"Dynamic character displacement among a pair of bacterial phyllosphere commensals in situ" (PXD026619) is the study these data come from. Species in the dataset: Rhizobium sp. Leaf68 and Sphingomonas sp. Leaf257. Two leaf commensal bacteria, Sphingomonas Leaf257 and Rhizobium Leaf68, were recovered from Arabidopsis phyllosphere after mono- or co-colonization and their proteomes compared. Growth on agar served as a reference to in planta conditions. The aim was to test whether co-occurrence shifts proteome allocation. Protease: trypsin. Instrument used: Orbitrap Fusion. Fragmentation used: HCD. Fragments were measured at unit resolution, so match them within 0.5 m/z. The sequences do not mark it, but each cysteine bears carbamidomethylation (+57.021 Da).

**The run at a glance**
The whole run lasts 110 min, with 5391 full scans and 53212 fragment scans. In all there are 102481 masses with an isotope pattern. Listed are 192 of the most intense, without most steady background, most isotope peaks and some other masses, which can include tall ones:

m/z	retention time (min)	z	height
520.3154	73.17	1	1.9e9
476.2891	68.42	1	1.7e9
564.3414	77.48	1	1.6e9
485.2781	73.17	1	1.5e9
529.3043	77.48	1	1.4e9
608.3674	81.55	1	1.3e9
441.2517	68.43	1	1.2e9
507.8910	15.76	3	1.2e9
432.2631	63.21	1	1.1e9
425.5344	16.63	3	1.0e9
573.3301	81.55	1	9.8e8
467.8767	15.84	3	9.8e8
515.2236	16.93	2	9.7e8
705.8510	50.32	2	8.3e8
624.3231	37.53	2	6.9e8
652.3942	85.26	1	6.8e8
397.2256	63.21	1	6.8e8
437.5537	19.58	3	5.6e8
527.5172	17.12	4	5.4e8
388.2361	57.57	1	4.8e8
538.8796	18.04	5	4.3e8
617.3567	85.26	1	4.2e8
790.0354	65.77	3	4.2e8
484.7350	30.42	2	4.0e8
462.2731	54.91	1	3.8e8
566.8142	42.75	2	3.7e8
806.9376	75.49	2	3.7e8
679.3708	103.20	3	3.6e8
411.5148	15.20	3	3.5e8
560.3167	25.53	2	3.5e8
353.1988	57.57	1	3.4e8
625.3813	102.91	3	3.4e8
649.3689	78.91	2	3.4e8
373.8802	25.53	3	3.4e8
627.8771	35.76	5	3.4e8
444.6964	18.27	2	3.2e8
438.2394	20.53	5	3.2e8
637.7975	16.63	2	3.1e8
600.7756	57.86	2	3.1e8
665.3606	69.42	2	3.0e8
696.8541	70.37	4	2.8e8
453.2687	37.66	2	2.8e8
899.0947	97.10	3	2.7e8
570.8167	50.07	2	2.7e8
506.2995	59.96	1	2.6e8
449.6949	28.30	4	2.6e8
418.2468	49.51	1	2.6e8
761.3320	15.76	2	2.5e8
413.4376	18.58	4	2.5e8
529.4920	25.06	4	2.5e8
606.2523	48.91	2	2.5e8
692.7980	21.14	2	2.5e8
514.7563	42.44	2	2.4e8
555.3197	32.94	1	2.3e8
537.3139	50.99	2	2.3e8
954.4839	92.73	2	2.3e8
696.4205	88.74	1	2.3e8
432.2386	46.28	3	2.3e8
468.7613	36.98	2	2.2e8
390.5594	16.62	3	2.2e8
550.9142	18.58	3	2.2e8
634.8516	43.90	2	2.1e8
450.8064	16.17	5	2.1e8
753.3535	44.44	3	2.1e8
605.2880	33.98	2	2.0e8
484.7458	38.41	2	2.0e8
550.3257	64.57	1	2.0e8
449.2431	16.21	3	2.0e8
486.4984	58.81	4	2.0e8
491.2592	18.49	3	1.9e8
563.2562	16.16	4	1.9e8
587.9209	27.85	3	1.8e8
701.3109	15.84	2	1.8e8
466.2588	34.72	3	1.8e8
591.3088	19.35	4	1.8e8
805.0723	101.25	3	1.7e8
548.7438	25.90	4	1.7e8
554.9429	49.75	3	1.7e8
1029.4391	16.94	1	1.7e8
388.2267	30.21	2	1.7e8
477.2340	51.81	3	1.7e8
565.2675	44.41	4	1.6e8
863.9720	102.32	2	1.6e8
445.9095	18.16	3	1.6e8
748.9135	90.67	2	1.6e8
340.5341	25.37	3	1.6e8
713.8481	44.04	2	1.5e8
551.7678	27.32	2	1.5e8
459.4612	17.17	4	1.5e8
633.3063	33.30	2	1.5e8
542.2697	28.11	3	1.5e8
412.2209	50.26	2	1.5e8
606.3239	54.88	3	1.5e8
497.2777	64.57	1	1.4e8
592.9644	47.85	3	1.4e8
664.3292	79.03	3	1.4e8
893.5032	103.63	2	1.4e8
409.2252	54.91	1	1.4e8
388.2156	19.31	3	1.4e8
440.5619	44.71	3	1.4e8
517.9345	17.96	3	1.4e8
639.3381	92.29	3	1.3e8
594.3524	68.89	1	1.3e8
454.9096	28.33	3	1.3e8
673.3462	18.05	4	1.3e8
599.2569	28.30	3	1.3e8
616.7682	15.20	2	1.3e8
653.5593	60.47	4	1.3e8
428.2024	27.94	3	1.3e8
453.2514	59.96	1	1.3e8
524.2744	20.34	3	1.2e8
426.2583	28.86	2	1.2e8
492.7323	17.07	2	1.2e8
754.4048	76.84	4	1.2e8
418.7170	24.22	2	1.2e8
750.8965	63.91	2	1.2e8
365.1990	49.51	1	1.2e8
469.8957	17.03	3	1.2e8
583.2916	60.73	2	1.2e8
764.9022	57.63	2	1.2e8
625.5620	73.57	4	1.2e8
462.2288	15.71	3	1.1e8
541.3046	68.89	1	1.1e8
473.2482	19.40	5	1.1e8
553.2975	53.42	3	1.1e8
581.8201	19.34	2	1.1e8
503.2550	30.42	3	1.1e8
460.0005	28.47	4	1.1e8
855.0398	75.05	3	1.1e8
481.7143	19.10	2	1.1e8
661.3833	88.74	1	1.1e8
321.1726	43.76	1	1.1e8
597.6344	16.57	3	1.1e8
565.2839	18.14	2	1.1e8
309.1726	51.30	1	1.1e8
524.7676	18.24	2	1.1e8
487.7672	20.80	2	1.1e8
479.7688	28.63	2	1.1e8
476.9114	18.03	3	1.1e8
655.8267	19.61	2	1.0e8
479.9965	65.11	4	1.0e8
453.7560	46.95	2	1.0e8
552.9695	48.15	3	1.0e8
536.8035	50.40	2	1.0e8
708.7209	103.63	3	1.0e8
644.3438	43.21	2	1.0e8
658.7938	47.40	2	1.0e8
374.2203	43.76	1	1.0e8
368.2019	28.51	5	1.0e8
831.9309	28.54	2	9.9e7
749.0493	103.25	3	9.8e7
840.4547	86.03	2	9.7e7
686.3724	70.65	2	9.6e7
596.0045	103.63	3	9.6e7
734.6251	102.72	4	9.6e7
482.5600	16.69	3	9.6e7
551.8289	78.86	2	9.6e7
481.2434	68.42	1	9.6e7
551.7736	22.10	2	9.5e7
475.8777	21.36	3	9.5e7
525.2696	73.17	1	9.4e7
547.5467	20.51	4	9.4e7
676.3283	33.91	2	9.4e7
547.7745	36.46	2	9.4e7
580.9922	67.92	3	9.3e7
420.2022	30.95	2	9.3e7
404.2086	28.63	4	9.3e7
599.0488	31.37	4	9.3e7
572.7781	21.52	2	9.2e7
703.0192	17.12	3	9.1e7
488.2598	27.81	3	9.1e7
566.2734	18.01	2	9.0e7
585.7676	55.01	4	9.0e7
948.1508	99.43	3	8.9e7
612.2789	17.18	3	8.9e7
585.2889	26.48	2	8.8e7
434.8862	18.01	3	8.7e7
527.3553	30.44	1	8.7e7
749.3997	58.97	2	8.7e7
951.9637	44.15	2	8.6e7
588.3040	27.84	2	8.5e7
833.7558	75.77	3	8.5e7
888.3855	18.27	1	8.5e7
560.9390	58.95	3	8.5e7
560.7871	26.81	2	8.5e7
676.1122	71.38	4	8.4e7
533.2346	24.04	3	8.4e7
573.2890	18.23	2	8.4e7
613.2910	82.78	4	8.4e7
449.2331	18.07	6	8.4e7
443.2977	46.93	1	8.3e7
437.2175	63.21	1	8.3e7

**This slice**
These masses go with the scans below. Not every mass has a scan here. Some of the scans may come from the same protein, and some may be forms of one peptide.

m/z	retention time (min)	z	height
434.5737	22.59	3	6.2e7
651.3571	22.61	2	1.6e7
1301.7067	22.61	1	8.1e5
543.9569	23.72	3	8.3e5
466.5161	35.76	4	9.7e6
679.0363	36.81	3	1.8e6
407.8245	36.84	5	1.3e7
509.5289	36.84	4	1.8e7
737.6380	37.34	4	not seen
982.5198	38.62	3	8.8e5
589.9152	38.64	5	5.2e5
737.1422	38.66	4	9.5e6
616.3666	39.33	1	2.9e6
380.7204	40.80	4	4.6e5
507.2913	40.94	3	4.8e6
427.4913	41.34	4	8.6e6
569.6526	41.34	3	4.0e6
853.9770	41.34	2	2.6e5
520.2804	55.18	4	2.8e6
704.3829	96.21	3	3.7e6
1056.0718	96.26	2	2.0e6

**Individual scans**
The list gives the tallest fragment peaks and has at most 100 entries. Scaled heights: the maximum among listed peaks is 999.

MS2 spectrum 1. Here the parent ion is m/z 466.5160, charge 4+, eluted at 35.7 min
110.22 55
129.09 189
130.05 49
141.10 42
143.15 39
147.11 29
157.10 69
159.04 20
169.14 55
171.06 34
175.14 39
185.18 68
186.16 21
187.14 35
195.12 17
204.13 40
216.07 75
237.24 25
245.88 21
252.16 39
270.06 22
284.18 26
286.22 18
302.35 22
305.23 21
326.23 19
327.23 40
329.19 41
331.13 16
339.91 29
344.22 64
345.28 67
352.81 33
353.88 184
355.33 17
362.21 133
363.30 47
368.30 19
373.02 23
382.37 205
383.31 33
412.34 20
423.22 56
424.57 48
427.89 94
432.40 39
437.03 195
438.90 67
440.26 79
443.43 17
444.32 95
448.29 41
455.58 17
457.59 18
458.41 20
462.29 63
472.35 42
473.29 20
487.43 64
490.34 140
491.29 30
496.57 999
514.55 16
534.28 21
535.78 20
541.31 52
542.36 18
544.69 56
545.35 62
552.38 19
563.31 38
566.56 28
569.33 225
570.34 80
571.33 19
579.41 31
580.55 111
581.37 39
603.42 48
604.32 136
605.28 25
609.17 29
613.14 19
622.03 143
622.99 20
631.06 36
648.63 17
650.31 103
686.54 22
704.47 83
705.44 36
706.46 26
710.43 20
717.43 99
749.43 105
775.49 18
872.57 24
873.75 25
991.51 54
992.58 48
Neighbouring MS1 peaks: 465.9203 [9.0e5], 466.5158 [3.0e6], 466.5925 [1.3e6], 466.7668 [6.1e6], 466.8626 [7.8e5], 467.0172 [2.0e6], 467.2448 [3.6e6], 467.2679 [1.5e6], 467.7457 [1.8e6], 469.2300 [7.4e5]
Ions assigned:
b9^2	496.57
b5	569.33
b7^2	382.37
y9^2	437.03
a1 or y1-H2O	129.09
b6^2	353.88
b12-H2O^2	622.03
y5	490.34
y4	362.21
b11^2	580.55
y9-H2O^2	427.89
y7	704.47
b5 isotope	570.34
b4	440.26
y4-H2O	344.22
b9	991.51
y6	603.42
y4 isotope	363.30
y2	204.13
b3	327.23
y7 isotope	705.44
y2-NH3	187.14
y12^2	579.41
y5 isotope	491.29
y1	147.11
y9	872.57
y3	305.23
Likeliest peptide: RAVLEHGLDPATIKGTGK - 99%
Protein: Dihydrolipoyllysine-residue succinyltransferase component of 2-oxoglutarate dehydrogenase complex (NS319_07815, A0A147HZF7, Sphingomonas sanguinis)

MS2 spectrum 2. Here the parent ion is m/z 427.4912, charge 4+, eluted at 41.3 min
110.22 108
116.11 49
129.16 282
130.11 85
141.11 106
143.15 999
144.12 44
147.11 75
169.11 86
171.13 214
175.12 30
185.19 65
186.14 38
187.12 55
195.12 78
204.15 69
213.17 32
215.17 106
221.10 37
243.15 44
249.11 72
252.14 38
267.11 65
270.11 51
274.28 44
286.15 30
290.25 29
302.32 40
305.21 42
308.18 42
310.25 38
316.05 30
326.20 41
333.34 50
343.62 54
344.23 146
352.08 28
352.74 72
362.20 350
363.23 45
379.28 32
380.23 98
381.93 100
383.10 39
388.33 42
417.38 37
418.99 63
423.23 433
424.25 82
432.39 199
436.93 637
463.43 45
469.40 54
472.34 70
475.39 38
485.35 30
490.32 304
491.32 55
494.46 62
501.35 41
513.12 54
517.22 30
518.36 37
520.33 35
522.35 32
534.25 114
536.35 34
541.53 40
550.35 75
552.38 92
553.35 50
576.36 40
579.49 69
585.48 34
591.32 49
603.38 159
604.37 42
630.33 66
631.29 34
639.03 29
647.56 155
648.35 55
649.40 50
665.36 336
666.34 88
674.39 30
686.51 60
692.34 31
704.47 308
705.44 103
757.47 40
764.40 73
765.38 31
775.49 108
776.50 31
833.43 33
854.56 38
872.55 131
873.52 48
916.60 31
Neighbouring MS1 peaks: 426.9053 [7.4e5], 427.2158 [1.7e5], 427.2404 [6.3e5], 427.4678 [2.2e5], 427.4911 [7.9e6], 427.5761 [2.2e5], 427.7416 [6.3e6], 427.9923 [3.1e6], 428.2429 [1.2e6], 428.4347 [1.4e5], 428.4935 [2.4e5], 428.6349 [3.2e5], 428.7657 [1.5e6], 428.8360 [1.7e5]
Relative to scan 1, this peptide measures about 156.10 Da lighter. Recurring here: scan 1's y2, y3, y4, y5, y6, y7, y9 and y9^2. Shifted by that mass: that scan's b3 to 171.13 (b2 here).
Ions assigned:
a2	143.15
y9^2	436.93
precursor-H2O^4	423.23
y4	362.20
y7	704.47
y5	490.32
y1-H2O	129.16
b2	171.13
y13^3	432.39
y6	603.38
y4-H2O	344.23
y9	872.55
immonium H	110.22
y8	775.49
y7 isotope	705.44
b5	550.35
y1	147.11
y5-H2O	472.34
y2	204.15
y5 isotope	491.32
y9 isotope	873.52
y4 isotope	363.23
y3	305.21
y6 isotope	604.37
y8 isotope	776.50
Likeliest peptide: AVLEHGLDPATIKGTGK - 99%
Protein: Dihydrolipoyllysine-residue succinyltransferase component of 2-oxoglutarate dehydrogenase complex (NS319_07815, A0A147HZF7, Sphingomonas sanguinis)

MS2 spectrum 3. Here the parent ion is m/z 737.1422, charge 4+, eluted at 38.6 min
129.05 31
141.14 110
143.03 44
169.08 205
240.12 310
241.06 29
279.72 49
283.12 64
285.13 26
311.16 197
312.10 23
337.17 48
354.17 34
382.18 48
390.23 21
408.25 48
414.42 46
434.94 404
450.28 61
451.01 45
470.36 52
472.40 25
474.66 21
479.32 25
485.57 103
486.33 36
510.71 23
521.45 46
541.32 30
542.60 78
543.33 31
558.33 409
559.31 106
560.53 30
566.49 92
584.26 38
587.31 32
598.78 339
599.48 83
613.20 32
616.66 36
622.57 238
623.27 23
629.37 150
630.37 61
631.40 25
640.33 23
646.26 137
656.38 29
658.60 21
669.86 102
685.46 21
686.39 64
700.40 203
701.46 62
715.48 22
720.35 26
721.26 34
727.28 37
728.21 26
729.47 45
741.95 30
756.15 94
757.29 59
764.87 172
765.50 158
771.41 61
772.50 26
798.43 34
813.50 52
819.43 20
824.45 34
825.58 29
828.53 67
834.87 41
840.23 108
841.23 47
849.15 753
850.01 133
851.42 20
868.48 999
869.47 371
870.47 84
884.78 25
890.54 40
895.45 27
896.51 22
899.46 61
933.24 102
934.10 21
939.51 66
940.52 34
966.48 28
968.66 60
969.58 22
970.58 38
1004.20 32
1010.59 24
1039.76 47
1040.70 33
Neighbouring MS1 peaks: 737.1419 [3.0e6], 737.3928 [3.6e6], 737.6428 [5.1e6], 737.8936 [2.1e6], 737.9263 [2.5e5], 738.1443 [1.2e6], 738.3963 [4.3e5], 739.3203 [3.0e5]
Ions assigned:
y10	868.48
b18^2	849.15
y6	558.33
y10^2	434.94
y10 isotope	869.47
b19^3	598.78
b20^3	622.57
y8	700.40
b16^2	764.87
y7	629.37
b21^3	646.26
b18-H2O^2	840.23
y6 isotope	559.31
b22^3	669.86
b20^2	933.24
b16-H2O^2	756.15
b18^3	566.49
b8	828.53
y11	939.51
b6	686.39
y8 isotope	701.46
y9	771.41
b9	899.46
y7 isotope	630.37
b10	970.58
y11 isotope	940.52
b5	587.31
y9 isotope	772.50
b4	472.40
y12	1010.59
y4	390.23
Likeliest peptide: ITKEDVAAAAANKSSAPAPAAAAPAAAPAGSAR - 99%
Protein: Dihydrolipoyllysine-residue succinyltransferase component of 2-oxoglutarate dehydrogenase complex (NS319_07815, A0A147HZF7, Sphingomonas sanguinis)

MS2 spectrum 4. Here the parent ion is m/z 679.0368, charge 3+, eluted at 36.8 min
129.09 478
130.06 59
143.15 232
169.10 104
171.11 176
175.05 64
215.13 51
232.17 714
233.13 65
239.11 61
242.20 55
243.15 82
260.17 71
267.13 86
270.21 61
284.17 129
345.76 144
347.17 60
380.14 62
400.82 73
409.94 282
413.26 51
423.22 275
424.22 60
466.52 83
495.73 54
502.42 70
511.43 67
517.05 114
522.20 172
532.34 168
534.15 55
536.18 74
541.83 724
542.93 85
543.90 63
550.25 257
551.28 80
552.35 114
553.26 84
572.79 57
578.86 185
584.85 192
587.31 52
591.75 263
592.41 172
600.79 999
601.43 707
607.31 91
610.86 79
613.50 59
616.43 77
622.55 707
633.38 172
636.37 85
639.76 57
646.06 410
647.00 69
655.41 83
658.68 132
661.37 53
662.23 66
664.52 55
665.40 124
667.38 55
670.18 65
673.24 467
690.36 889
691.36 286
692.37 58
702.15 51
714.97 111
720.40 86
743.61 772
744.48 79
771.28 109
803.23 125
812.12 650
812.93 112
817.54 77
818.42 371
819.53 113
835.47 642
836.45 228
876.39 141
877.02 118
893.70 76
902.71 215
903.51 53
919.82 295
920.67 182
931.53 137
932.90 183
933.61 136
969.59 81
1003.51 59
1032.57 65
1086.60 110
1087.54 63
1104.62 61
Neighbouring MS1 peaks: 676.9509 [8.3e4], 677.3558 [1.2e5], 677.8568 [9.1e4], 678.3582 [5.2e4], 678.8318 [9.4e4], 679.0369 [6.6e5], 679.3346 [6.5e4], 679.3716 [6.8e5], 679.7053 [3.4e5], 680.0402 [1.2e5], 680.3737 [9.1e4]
Compared with scan 2, this peptide measures about 328.15 Da heavier. Recurring here: scan 2's b2 and b5. Shifted by that mass: that scan's y2 to 532.34 (y5 here), y3 to 633.38 (y6 here), y4 to 690.36 (y7 here), y5 to 818.42 (y8 here), y6 to 931.53 (y9 here).
Ions assigned:
y12^2	600.79
y7	690.36
y15^2	743.61
y16^3	541.83
y2	232.17
y18^3	622.55
y16^2	812.12
b8	835.47
y8	818.42
y7 isotope	691.36
y8^2	409.94
b5	550.25
a2	143.15
b8 isotope	836.45
b18^2	902.71
y17^3	584.85
y18^2	932.90
b2	171.11
y6	633.38
y5	532.34
y7^2	345.76
y17^2	876.39
y9	931.53
y13^2	658.68
b3	284.17
y10^2	517.05
y11^2	552.35
y8 isotope	819.53
y14^2	714.97
b11-H2O or y11-NH3	1086.60
b6	607.31
b7	720.40
b5 isotope	551.28
b10^2	502.42
y10	1032.57
y1	175.05
b11	1104.62
y3	347.17
b10	1003.51
y2-NH3	215.13
b4	413.26
b14^2	702.15
Likeliest peptide: AVLEHGLDPATIKGTGKDGR - 99%
Protein: Dihydrolipoyllysine-residue succinyltransferase component of 2-oxoglutarate dehydrogenase complex (NS319_07815, A0A147HZF7, Sphingomonas sanguinis)

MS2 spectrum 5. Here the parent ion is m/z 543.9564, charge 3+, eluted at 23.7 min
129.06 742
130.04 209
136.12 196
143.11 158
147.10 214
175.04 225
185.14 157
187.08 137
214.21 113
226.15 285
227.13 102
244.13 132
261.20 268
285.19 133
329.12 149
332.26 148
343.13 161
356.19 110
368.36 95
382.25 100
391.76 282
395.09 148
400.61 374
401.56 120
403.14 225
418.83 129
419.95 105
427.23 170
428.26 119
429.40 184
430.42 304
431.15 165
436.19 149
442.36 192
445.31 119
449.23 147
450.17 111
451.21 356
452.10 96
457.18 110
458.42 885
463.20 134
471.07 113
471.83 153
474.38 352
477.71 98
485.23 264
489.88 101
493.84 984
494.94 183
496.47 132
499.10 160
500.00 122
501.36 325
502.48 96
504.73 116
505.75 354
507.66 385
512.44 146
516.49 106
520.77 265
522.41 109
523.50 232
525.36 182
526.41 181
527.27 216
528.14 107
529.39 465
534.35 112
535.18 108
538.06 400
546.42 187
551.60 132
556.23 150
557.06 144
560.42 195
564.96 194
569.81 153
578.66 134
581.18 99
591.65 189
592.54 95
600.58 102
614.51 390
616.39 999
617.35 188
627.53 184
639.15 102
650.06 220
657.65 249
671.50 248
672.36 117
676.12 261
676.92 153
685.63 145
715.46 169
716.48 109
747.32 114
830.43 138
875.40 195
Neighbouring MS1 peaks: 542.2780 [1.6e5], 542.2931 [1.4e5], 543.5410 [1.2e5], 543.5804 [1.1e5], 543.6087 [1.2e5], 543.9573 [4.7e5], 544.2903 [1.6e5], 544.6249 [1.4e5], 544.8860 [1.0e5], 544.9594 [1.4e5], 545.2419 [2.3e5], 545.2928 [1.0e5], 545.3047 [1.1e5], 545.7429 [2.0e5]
Ions assigned:
y7	616.39
b8^2	458.42
y1-H2O	129.06
precursor-H2O^3	538.06
b12^2	614.51
b9^2	507.66
b7^2	400.61
y15^3	505.75
y5	474.38
y2	261.20
b6	671.50
y4	403.14
b13^2	650.06
y1	147.10
b4	442.36
y7 isotope	617.35
y8	715.46
b3	329.12
y3	332.26
b14^2	685.63
y9	830.43
b6 isotope	672.36
Likeliest peptide: DGRITKEDVAAAAANK - 99%
Protein: Dihydrolipoyllysine-residue succinyltransferase component of 2-oxoglutarate dehydrogenase complex (NS319_07815, A0A147HZF7, Sphingomonas sanguinis)

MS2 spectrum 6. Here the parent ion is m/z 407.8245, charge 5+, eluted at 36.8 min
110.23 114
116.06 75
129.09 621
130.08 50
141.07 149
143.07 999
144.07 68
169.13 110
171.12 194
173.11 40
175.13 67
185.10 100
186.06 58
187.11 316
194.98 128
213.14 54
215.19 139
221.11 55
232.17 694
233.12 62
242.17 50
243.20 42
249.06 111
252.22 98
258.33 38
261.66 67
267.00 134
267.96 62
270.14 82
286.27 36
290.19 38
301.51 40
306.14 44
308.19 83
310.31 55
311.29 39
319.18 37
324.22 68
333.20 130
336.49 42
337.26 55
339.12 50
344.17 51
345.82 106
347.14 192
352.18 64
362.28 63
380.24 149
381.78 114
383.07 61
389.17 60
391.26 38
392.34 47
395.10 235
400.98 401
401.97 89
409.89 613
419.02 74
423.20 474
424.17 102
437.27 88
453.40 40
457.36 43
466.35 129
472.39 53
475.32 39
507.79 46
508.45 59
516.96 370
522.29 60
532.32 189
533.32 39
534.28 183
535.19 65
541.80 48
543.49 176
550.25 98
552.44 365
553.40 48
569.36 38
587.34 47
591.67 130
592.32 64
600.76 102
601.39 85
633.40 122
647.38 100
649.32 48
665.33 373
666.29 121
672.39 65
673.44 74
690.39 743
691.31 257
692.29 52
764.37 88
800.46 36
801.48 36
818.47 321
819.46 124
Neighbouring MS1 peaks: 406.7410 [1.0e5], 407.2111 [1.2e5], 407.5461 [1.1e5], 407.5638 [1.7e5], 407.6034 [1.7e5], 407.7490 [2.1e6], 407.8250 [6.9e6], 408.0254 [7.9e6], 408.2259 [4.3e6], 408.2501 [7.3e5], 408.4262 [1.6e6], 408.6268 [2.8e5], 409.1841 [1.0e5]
The same neutral mass as scan 4, at another charge and at about the same time. Recurring here: scan 4's y5, y6, y7, y7^2, y8, y8^2, y10^2 and y11^2.
Ions assigned:
a2	143.07
y7	690.39
y2	232.17
y8^2	409.89
y12^3	400.98
y10^2	516.96
y11^2	552.44
y8	818.47
y7 isotope	691.31
b2	171.12
y3	347.14
y5	532.32
y9^2	466.35
y8 isotope	819.46
y6	633.40
immonium H	110.23
y7^2	345.82
b5	550.25
y1	175.13
y7-H2O	672.39
y5 isotope	533.32
y4	475.32
y8-H2O	800.46
Likeliest peptide: AVLEHGLDPATIKGTGKDGR - 99%
Protein: Dihydrolipoyllysine-residue succinyltransferase component of 2-oxoglutarate dehydrogenase complex (NS319_07815, A0A147HZF7, Sphingomonas sanguinis)

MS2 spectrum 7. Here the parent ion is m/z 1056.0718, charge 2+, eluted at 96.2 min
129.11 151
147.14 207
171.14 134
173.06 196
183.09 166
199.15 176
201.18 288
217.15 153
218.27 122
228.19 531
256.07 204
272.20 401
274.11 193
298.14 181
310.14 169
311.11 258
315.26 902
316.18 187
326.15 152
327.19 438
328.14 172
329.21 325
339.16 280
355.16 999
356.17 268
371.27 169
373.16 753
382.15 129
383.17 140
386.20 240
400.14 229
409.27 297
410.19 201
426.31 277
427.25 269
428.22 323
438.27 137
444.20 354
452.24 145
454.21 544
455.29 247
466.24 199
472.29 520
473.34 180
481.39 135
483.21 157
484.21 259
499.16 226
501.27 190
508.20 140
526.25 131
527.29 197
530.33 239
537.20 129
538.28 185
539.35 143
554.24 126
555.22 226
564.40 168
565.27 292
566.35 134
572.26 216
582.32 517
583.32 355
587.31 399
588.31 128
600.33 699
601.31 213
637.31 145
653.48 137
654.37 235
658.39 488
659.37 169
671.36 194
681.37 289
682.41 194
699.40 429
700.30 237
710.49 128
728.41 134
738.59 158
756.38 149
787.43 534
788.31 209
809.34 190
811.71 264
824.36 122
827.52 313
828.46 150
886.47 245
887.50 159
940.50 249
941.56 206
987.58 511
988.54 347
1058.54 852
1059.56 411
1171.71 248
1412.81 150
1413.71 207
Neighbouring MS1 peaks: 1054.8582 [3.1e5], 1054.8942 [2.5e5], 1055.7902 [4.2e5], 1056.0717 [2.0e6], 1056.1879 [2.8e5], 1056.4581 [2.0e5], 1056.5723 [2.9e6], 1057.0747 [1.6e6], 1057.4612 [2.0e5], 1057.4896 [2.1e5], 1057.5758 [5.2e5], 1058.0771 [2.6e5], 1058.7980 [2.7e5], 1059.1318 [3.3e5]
Ions assigned:
b4-H2O	355.16
y3	315.26
y12	1058.54
b4	373.16
b6	600.33
b5-H2O	454.21
y9	787.43
b5	472.29
b6-H2O	582.32
y11	987.58
y8	658.39
b7	699.40
y12 isotope	1059.56
b3	272.20
y7	587.31
y11 isotope	988.54
b9	827.52
b7-H2O	681.37
y2-NH3	201.18
b4-H2O isotope	356.17
b10	940.50
y13	1171.71
y10	886.47
y4	386.20
y6	530.33
b7 isotope	700.30
a6	572.26
b6 isotope	601.31
y9 isotope	788.31
y1	147.14
a7	671.36
y5	473.34
y8 isotope	659.37
y10 isotope	887.50
a2 or y1-H2O	129.11
b9 isotope	828.46
y16	1412.81
b8	756.38
a8	728.41
y7 isotope	588.31
Likeliest peptide: VGDTVQVGALLATVEAGGSAPAK - 99%
Protein: a variant or close relative of Dihydrolipoyllysine-residue succinyltransferase component of 2-oxoglutarate dehydrogenase complex (NS319_07815, A0A147HZF7, Sphingomonas sanguinis)

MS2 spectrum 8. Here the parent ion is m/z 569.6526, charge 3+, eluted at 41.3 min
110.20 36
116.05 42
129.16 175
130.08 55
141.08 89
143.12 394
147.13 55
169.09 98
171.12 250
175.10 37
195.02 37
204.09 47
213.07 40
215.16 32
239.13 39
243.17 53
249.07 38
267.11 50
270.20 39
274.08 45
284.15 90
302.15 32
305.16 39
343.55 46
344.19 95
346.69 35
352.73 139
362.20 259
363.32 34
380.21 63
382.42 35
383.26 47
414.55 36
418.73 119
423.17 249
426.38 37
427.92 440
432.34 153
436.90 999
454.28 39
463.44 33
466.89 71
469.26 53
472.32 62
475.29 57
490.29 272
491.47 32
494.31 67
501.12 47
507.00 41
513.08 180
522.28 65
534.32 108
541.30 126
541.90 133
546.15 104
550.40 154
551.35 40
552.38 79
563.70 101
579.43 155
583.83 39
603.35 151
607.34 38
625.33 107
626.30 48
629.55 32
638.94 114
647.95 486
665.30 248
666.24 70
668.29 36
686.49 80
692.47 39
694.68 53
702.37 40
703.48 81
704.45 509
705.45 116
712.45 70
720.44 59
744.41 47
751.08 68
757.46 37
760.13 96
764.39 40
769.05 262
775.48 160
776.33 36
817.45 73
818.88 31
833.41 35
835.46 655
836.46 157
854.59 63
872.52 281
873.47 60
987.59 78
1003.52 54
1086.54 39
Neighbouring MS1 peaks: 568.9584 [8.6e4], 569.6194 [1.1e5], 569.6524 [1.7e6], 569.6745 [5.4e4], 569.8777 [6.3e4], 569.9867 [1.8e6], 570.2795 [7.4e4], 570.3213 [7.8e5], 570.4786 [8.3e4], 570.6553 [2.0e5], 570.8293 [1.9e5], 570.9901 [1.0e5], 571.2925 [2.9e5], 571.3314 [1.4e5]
Same neutral mass as scan 2, at another charge and at about the same time. The peaks in common include that scan's y4, y5, y6, y7, y8, y9, y9^2 and y13^3.
Ions assigned:
y9^2	436.90
b8	835.46
y7	704.45
y13^2	647.95
y9-H2O^2	427.92
a2	143.12
y9	872.52
y5	490.29
y15^2	769.05
y4	362.20
b2	171.12
y15^3	513.08
y1-H2O	129.16
y8	775.48
b8 isotope	836.46
y12^2	579.43
b5	550.40
y13^3	432.34
y6	603.35
y7^2	352.73
y11-H2O^2	541.90
y7 isotope	705.45
y13-H2O^2	638.94
y16^3	546.15
precursor-H2O^3	563.70
y15-H2O^2	760.13
y4-H2O	344.19
b3	284.15
y7-H2O	686.49
y10	987.59
b8-H2O	817.45
b9^2	466.89
y14^2	712.45
y10^2	494.31
y5-H2O	472.32
y9 isotope	873.47
b7	720.44
y1	147.13
b10	1003.52
y2	204.09
b5 isotope	551.35
b11-H2O	1086.54
y3	305.16
b6	607.34
y8 isotope	776.33
y4 isotope	363.32
y5 isotope	491.47
Likeliest peptide: AVLEHGLDPATIKGTGK - 99%
Protein: Dihydrolipoyllysine-residue succinyltransferase component of 2-oxoglutarate dehydrogenase complex (NS319_07815, A0A147HZF7, Sphingomonas sanguinis)

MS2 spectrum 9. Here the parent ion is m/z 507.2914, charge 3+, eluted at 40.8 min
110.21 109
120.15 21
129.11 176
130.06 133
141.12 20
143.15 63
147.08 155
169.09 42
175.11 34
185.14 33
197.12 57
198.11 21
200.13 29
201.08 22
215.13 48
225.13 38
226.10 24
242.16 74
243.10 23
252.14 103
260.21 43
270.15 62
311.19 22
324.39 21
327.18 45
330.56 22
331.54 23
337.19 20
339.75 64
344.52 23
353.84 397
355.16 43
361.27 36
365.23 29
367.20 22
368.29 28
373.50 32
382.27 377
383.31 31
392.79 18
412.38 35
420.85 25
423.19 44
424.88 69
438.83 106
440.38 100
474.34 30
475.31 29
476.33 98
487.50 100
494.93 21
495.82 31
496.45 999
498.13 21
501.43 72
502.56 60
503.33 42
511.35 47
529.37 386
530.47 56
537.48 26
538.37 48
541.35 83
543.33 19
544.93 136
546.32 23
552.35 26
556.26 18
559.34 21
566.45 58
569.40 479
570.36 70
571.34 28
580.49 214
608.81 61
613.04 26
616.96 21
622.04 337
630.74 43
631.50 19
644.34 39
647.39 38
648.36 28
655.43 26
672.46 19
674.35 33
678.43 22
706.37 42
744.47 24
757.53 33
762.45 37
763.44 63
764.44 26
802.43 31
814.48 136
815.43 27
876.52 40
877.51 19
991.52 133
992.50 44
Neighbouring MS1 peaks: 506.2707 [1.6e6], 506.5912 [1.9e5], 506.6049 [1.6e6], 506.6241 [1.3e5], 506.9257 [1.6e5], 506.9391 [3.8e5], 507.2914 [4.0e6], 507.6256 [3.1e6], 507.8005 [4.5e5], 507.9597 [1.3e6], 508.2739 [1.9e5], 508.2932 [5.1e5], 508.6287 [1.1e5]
Compared with scan 1, this peptide measures about 343.18 Da lighter. The peaks in common include that scan's b4, b5, b6^2, b7^2, b9, b9^2, b11^2 and y1. Moved by the same mass: scan 1's y6 to 260.21 (y2 here), y7 to 361.27 (y3 here), y9 to 529.37 (y5 here).
Ions assigned:
b9^2	496.45
b5	569.40
b6^2	353.84
y5	529.37
b7^2	382.27
b12-H2O^2	622.04
b11^2	580.49
a1 or y1-H2O	129.11
y1	147.08
y8	814.48
b10^2	544.93
b9	991.52
immonium H	110.21
b8^2	438.83
b4	440.38
b9-H2O^2	487.50
y9^2	476.33
y2-H2O	242.16
b5 isotope	570.36
b7	763.44
y5 isotope	530.47
y5-H2O	511.35
b3	327.18
b9 isotope	992.50
y2	260.21
b6	706.37
b8	876.52
y6	644.34
y3	361.27
y7	757.53
a2	200.13
y8 isotope	815.43
b7 isotope	764.44
b5-NH3	552.35
b8 isotope	877.51
Likeliest peptide: RAVLEHGLDPATIK - 99%
Protein: Dihydrolipoyllysine-residue succinyltransferase component of 2-oxoglutarate dehydrogenase complex (NS319_07815, A0A147HZF7, Sphingomonas sanguinis)

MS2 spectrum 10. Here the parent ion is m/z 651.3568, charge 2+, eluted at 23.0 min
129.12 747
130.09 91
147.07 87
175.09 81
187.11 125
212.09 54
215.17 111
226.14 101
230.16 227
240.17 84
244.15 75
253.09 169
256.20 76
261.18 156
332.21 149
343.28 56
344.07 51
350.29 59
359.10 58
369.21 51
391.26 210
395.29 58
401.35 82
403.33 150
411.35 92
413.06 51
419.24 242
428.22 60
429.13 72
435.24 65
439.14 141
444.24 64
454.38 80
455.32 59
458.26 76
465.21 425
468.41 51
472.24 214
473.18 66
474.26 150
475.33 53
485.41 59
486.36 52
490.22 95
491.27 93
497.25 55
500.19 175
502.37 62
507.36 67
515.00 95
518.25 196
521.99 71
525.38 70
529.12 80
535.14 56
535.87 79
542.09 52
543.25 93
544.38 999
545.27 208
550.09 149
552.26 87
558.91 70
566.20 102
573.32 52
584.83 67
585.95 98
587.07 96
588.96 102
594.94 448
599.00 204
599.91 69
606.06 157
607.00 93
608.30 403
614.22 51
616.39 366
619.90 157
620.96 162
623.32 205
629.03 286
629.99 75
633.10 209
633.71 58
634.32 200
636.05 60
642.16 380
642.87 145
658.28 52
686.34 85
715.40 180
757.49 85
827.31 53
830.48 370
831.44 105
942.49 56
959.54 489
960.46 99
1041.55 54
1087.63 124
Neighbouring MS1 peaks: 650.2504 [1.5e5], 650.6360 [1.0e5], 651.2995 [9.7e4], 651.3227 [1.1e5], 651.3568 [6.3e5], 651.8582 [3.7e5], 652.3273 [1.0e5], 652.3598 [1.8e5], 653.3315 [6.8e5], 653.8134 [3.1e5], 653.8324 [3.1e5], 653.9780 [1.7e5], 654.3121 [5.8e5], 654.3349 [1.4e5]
Relative to scan 5, the neutral mass is about 328.15 Da lighter. Recurring here: that scan's y1, y2, y3, y4, y5, y7, y8 and y9. Moved by the same mass: that scan's b6 to 343.28 (b3 here).
Ions assigned:
y11^2	544.38
y1-H2O	129.12
y10	959.54
y12^2	594.94
precursor-H2O^2	642.16
y9	830.48
y7	616.39
b4	472.24
y6	545.27
y8	715.40
y2	261.18
y5	474.26
y4	403.33
y3	332.21
a2	187.11
y11	1087.63
b2	215.17
y9 isotope	831.44
y10 isotope	960.46
y1	147.07
b6	686.34
b7	757.49
y2-NH3	244.15
b4 isotope	473.18
a4	444.24
b3	343.28
b11	1041.55
y5 isotope	475.33
Likeliest peptide: ITKEDVAAAAANK - 99%
Protein: Dihydrolipoyllysine-residue succinyltransferase component of 2-oxoglutarate dehydrogenase complex (NS319_07815, A0A147HZF7, Sphingomonas sanguinis)

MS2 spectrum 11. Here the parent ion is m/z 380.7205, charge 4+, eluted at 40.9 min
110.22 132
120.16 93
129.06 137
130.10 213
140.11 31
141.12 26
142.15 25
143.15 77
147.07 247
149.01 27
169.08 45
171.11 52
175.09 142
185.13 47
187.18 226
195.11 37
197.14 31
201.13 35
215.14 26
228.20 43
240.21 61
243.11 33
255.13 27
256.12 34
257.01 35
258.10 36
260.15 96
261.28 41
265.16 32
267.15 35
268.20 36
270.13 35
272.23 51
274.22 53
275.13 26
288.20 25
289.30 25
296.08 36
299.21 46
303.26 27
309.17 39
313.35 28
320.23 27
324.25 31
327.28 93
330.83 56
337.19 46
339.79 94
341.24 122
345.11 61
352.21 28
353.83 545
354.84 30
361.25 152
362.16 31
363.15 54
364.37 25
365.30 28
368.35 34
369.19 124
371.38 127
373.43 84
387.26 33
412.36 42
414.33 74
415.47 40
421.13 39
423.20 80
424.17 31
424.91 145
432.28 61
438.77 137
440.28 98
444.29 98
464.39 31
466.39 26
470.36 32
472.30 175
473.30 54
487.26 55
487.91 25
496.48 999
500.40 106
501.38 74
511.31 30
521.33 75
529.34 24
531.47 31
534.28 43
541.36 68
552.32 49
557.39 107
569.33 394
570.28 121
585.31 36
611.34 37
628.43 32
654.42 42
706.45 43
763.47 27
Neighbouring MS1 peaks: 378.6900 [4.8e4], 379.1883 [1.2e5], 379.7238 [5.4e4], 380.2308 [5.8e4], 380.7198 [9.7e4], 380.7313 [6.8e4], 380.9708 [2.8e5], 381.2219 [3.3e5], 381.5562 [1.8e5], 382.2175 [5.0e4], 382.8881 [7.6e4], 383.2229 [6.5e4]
Same neutral mass as scan 9, at another charge and at about the same time. Recurring here: that scan's b6^2, b7, b8^2, b9^2, y1, y2, y3 and y5.
Ions assigned:
b9^2	496.48
b6^2	353.83
b5	569.33
y1	147.07
y1-NH3	130.10
y3	361.25
b8^2	438.77
a1 or y1-H2O	129.06
b5 isotope	570.28
b4	440.28
y2	260.15
b3	327.28
b7-H2O^2	373.43
b4-NH3	423.20
y4	432.28
a3	299.21
b2	228.20
b6	706.45
y3 isotope	362.16
b4-NH3 isotope	424.17
b7	763.47
y5	529.34
Likeliest peptide: RAVLEHGLDPATIK - 99%
Protein: Dihydrolipoyllysine-residue succinyltransferase component of 2-oxoglutarate dehydrogenase complex (NS319_07815, A0A147HZF7, Sphingomonas sanguinis)

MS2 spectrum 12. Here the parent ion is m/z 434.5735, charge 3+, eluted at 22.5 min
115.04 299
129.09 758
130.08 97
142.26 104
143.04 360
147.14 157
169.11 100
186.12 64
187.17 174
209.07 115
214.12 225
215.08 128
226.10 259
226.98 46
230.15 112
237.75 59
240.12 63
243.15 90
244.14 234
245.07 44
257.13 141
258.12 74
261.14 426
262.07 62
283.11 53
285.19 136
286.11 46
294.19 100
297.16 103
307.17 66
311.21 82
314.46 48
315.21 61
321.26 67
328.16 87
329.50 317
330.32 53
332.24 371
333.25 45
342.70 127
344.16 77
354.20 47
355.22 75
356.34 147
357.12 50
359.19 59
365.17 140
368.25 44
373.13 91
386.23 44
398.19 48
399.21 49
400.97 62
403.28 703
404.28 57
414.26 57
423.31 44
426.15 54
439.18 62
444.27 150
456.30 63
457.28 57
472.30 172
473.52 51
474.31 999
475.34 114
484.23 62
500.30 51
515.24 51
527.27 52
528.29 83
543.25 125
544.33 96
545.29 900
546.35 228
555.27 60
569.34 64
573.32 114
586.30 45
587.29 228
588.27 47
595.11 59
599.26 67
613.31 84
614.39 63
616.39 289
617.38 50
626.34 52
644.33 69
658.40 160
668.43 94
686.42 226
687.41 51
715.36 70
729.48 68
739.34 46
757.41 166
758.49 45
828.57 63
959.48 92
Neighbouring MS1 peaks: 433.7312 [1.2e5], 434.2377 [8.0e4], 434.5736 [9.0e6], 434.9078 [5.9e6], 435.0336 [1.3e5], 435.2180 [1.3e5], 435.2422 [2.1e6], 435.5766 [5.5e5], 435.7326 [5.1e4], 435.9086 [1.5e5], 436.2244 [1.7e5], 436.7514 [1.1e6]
Same neutral mass as scan 10, in a different charge state. Recurring here: scan 10's y2, y3, y4, y5, y6, y7, y8 and y10.
Ions assigned:
y5	474.31
y6	545.29
y1-H2O	129.09
y4	403.28
y2	261.14
y3	332.24
y7	616.39
y2-NH3	244.14
y6 isotope	546.35
b5	587.29
b6	686.42
a2	187.17
b4	472.30
b7	757.41
y1	147.14
a4	444.27
y5 isotope	475.34
b5^2	294.19
b6-H2O	668.43
y10	959.48
y2-H2O	243.15
y6-NH3	528.29
y8	715.36
y5-H2O	456.30
b8	828.57
y4 isotope	404.28
b6 isotope	687.41
y7 isotope	617.38
b5 isotope	588.27
b7 isotope	758.49
y4-NH3	386.23
Likeliest peptide: ITKEDVAAAAANK - 99%
Protein: Dihydrolipoyllysine-residue succinyltransferase component of 2-oxoglutarate dehydrogenase complex (NS319_07815, A0A147HZF7, Sphingomonas sanguinis)

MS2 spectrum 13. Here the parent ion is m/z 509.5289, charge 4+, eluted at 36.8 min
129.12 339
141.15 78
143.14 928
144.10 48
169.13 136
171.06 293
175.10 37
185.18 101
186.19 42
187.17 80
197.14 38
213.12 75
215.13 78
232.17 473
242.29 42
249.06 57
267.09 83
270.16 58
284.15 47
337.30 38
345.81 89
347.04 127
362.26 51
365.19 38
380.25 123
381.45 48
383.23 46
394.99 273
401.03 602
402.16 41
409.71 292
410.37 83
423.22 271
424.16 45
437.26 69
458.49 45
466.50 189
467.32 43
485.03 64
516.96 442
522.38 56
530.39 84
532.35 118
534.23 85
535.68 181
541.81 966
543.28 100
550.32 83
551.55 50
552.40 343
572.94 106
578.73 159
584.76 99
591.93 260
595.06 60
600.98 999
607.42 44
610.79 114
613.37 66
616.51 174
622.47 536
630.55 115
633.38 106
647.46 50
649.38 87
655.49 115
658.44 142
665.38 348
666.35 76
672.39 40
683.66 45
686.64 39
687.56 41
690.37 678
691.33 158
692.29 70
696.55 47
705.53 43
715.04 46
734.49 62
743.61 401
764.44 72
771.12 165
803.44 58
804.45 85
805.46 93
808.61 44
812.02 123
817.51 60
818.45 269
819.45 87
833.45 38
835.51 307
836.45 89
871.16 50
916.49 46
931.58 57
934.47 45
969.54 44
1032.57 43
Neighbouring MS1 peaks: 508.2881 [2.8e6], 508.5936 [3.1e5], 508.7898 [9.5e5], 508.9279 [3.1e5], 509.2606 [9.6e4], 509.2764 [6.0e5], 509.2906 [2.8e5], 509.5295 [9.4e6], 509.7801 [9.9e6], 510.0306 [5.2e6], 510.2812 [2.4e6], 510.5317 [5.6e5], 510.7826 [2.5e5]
Same neutral mass as scan 6, at another charge and at about the same time. Recurring here: that scan's y3, y6, y7, y7^2, y8, y10^2, y11^2 and y12^3.
Ions assigned:
y12^2	600.98
y16^3	541.81
a2	143.14
y7	690.37
y12^3	401.03
y18^3	622.47
y2	232.17
y10^2	516.96
y15^2	743.61
y11^2	552.40
b8	835.51
b2	171.06
y8	818.45
y12-H2O^2	591.93
y7 isotope	691.33
y13^2	658.44
y3	347.04
y16^2	812.02
y5 or b5-H2O	532.35
y19^3	655.49
y6	633.38
y17^3	584.76
y7^2	345.81
b8 isotope	836.45
y8 isotope	819.45
b5	550.32
y2-NH3	215.13
b8-H2O	817.51
y9	931.58
b3	284.15
y14^2	715.04
b6	607.42
y10	1032.57
y7-H2O	672.39
y1	175.10
Likeliest peptide: AVLEHGLDPATIKGTGKDGR - 99%
Protein: Dihydrolipoyllysine-residue succinyltransferase component of 2-oxoglutarate dehydrogenase complex (NS319_07815, A0A147HZF7, Sphingomonas sanguinis)

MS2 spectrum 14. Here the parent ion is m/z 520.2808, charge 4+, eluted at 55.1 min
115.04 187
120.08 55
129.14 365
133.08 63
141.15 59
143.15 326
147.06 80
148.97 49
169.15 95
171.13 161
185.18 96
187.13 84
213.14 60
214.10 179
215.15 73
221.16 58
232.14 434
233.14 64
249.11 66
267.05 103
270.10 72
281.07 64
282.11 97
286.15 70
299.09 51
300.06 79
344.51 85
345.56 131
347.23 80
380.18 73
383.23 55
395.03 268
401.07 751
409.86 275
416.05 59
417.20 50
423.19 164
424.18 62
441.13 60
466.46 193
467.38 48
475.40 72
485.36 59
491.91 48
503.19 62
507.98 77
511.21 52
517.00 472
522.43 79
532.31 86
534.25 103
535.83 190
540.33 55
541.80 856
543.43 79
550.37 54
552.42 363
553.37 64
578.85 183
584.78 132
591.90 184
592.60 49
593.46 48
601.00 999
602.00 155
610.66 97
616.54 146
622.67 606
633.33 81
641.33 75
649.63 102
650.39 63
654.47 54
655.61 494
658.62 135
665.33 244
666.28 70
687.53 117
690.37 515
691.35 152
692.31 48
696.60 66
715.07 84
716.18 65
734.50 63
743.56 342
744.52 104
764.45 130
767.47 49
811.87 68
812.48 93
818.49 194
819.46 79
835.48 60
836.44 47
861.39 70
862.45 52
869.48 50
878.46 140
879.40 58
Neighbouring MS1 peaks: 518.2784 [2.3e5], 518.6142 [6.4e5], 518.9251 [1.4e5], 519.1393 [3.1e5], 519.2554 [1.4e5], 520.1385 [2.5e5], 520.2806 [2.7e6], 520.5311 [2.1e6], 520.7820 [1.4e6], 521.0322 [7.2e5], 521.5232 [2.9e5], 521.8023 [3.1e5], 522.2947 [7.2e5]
Compared with scan 4, the neutral mass is about 43.01 Da heavier. The peaks in common include scan 4's y10^2, y11^2, y12^2, y13^2, y14^2, y15^2, y16^3 and y18^3. Moved by the same mass: scan 4's b2 to 214.10, b8 to 878.46.
Ions assigned:
y12^2	601.00
y16^3	541.80
y12^3	401.07
y18^3	622.67
y7	690.37
y19^3	655.61
y10^2	517.00
y2	232.14
y11^2	552.42
y15^2	743.56
y8^2	409.86
y8	818.49
y9^2	466.46
b1	115.04
b2	214.10
y7 isotope	691.35
b8	878.46
y13^2	658.62
y5	532.31
y14^2	715.07
y6	633.33
y3	347.23
y8 isotope	819.46
b8 isotope	879.40
Likeliest peptide: (+43.01)-AVLEHGLDPATIKGTGKDGR - 55% or something unlisted - 45%
Protein: Dihydrolipoyllysine-residue succinyltransferase component of 2-oxoglutarate dehydrogenase complex (NS319_07815, A0A147HZF7, Sphingomonas sanguinis), if the peptide is right

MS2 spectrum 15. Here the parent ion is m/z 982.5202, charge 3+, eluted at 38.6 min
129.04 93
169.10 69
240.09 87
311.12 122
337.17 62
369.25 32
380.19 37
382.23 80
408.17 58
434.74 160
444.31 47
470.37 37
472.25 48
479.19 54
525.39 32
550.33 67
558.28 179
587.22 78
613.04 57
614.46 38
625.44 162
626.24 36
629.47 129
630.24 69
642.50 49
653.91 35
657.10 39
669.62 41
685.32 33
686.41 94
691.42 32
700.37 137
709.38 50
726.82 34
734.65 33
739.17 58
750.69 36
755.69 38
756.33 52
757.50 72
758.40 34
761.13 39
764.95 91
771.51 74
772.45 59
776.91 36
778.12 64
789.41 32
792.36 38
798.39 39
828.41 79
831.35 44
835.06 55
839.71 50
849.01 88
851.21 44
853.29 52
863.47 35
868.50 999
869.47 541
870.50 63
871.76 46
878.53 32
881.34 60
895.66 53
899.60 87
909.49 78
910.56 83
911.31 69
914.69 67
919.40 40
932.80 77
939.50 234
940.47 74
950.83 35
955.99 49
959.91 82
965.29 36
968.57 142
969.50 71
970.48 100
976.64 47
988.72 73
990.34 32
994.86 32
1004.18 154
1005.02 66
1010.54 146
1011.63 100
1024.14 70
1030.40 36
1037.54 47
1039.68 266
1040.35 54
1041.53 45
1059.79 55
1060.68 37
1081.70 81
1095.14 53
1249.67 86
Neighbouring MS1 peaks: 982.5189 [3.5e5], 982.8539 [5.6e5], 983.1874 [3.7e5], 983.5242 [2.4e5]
Same neutral mass as scan 3, in a different charge state and at about the same time. Shared peaks include scan 3's y6, y7, y8, y9, y10, y10^2, y11 and y12.
Ions assigned:
y10	868.50
y10 isotope	869.47
b23^2	1039.68
y11	939.50
y6	558.28
y15^2	625.44
y10^2	434.74
b22^2	1004.18
y12	1010.54
b21^2	968.57
y8	700.37
y7	629.47
b10	970.48
y12 isotope	1011.63
b6	686.41
b16^2	764.95
b18^2	849.01
b9	899.60
y15	1249.67
b21-H2O^2 or b21-NH3^2	959.91
y13	1081.70
b8	828.41
b5	587.22
y11 isotope	940.47
y9	771.51
y23^2	988.72
b7	757.50
y24^2	1024.14
y26^2	1095.14
y17^2	709.38
b4	472.25
b7 isotope	758.40
Likeliest peptide: ITKEDVAAAAANKSSAPAPAAAAPAAAPAGSAR - 99%
Protein: Dihydrolipoyllysine-residue succinyltransferase component of 2-oxoglutarate dehydrogenase complex (NS319_07815, A0A147HZF7, Sphingomonas sanguinis)

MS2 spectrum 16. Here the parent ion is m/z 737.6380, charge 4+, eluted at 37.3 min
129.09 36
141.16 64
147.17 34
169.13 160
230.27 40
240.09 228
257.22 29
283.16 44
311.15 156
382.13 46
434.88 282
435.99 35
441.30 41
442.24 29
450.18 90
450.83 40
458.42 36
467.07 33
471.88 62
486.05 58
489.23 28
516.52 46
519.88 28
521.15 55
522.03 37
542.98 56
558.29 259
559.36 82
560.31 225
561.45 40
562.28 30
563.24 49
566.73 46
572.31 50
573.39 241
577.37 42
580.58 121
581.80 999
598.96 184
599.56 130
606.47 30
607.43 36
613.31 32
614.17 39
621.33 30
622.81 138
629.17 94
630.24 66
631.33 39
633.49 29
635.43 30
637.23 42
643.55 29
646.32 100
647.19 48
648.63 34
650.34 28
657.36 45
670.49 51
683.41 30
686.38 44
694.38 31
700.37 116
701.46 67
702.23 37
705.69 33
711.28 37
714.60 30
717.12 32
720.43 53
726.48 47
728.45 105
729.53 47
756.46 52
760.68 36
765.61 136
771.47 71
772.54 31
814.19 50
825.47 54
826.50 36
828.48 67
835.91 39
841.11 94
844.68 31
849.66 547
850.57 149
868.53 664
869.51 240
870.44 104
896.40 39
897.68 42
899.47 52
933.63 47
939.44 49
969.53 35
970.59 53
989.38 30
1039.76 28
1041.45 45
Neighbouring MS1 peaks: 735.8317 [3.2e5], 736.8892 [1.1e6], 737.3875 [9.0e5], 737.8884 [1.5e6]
Ions assigned:
y10	868.53
b18^2	849.66
y10^2	434.88
y6	558.29
y10 isotope	869.51
b20^3	622.81
b16^2	765.61
y8	700.37
y7	629.17
b9^2	450.18
y6 isotope	559.36
y9	771.47
b8	828.48
y8 isotope	701.46
b10	970.59
b9	899.47
b11	1041.45
y9 isotope	772.54
Likeliest peptide: ITKEDVAAAAAN(+0.98)KSSAPAPAAAAPAAAPAGSAR at M+1 - 90%
Protein: Dihydrolipoyllysine-residue succinyltransferase component of 2-oxoglutarate dehydrogenase complex (NS319_07815, A0A147HZF7, Sphingomonas sanguinis)

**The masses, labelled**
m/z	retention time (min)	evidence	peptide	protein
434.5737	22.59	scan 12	ITKEDVAAAAANK	Dihydrolipoyllysine-residue succinyltransferase component of 2-oxoglutarate dehydrogenase complex (A0A147HZF7)
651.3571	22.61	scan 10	ITKEDVAAAAANK	Dihydrolipoyllysine-residue succinyltransferase component of 2-oxoglutarate dehydrogenase complex (A0A147HZF7)
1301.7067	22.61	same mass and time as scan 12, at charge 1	ITKEDVAAAAANK	Dihydrolipoyllysine-residue succinyltransferase component of 2-oxoglutarate dehydrogenase complex (A0A147HZF7)
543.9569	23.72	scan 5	DGRITKEDVAAAAANK	Dihydrolipoyllysine-residue succinyltransferase component of 2-oxoglutarate dehydrogenase complex (A0A147HZF7)
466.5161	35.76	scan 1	RAVLEHGLDPATIKGTGK	Dihydrolipoyllysine-residue succinyltransferase component of 2-oxoglutarate dehydrogenase complex (A0A147HZF7)
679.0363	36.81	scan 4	AVLEHGLDPATIKGTGKDGR	Dihydrolipoyllysine-residue succinyltransferase component of 2-oxoglutarate dehydrogenase complex (A0A147HZF7)
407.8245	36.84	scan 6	AVLEHGLDPATIKGTGKDGR	Dihydrolipoyllysine-residue succinyltransferase component of 2-oxoglutarate dehydrogenase complex (A0A147HZF7)
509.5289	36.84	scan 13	AVLEHGLDPATIKGTGKDGR	Dihydrolipoyllysine-residue succinyltransferase component of 2-oxoglutarate dehydrogenase complex (A0A147HZF7)
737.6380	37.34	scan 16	ITKEDVAAAAAN(+0.98)KSSAPAPAAAAPAAAPAGSAR at M+1	Dihydrolipoyllysine-residue succinyltransferase component of 2-oxoglutarate dehydrogenase complex (A0A147HZF7)
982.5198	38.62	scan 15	ITKEDVAAAAANKSSAPAPAAAAPAAAPAGSAR	Dihydrolipoyllysine-residue succinyltransferase component of 2-oxoglutarate dehydrogenase complex (A0A147HZF7)
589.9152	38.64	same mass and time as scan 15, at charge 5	ITKEDVAAAAANKSSAPAPAAAAPAAAPAGSAR	Dihydrolipoyllysine-residue succinyltransferase component of 2-oxoglutarate dehydrogenase complex (A0A147HZF7)
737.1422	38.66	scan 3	ITKEDVAAAAANKSSAPAPAAAAPAAAPAGSAR	Dihydrolipoyllysine-residue succinyltransferase component of 2-oxoglutarate dehydrogenase complex (A0A147HZF7)
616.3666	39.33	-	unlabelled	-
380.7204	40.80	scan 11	RAVLEHGLDPATIK	Dihydrolipoyllysine-residue succinyltransferase component of 2-oxoglutarate dehydrogenase complex (A0A147HZF7)
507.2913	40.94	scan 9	RAVLEHGLDPATIK	Dihydrolipoyllysine-residue succinyltransferase component of 2-oxoglutarate dehydrogenase complex (A0A147HZF7)
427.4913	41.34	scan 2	AVLEHGLDPATIKGTGK	Dihydrolipoyllysine-residue succinyltransferase component of 2-oxoglutarate dehydrogenase complex (A0A147HZF7)
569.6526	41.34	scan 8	AVLEHGLDPATIKGTGK	Dihydrolipoyllysine-residue succinyltransferase component of 2-oxoglutarate dehydrogenase complex (A0A147HZF7)
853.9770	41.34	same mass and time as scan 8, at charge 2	AVLEHGLDPATIKGTGK	Dihydrolipoyllysine-residue succinyltransferase component of 2-oxoglutarate dehydrogenase complex (A0A147HZF7)
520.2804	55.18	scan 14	(+43.01)-AVLEHGLDPATIKGTGKDGR (uncertain)	Dihydrolipoyllysine-residue succinyltransferase component of 2-oxoglutarate dehydrogenase complex (A0A147HZF7), if the peptide is right
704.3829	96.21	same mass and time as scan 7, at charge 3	VGDTVQVGALLATVEAGGSAPAK	a variant or close relative of Dihydrolipoyllysine-residue succinyltransferase component of 2-oxoglutarate dehydrogenase complex (A0A147HZF7)
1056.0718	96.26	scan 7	VGDTVQVGALLATVEAGGSAPAK	a variant or close relative of Dihydrolipoyllysine-residue succinyltransferase component of 2-oxoglutarate dehydrogenase complex (A0A147HZF7)

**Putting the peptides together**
- Scans 1, 2, 3, 4, 5, 6, 7, 8, 9, 10, 11, 12, 13, 15 and 16: 8 peptides of Dihydrolipoyllysine-residue succinyltransferase component of 2-oxoglutarate dehydrogenase complex (NS319_07815, A0A147HZF7, Sphingomonas sanguinis) or of its close relatives. Scan 14 may belong here too.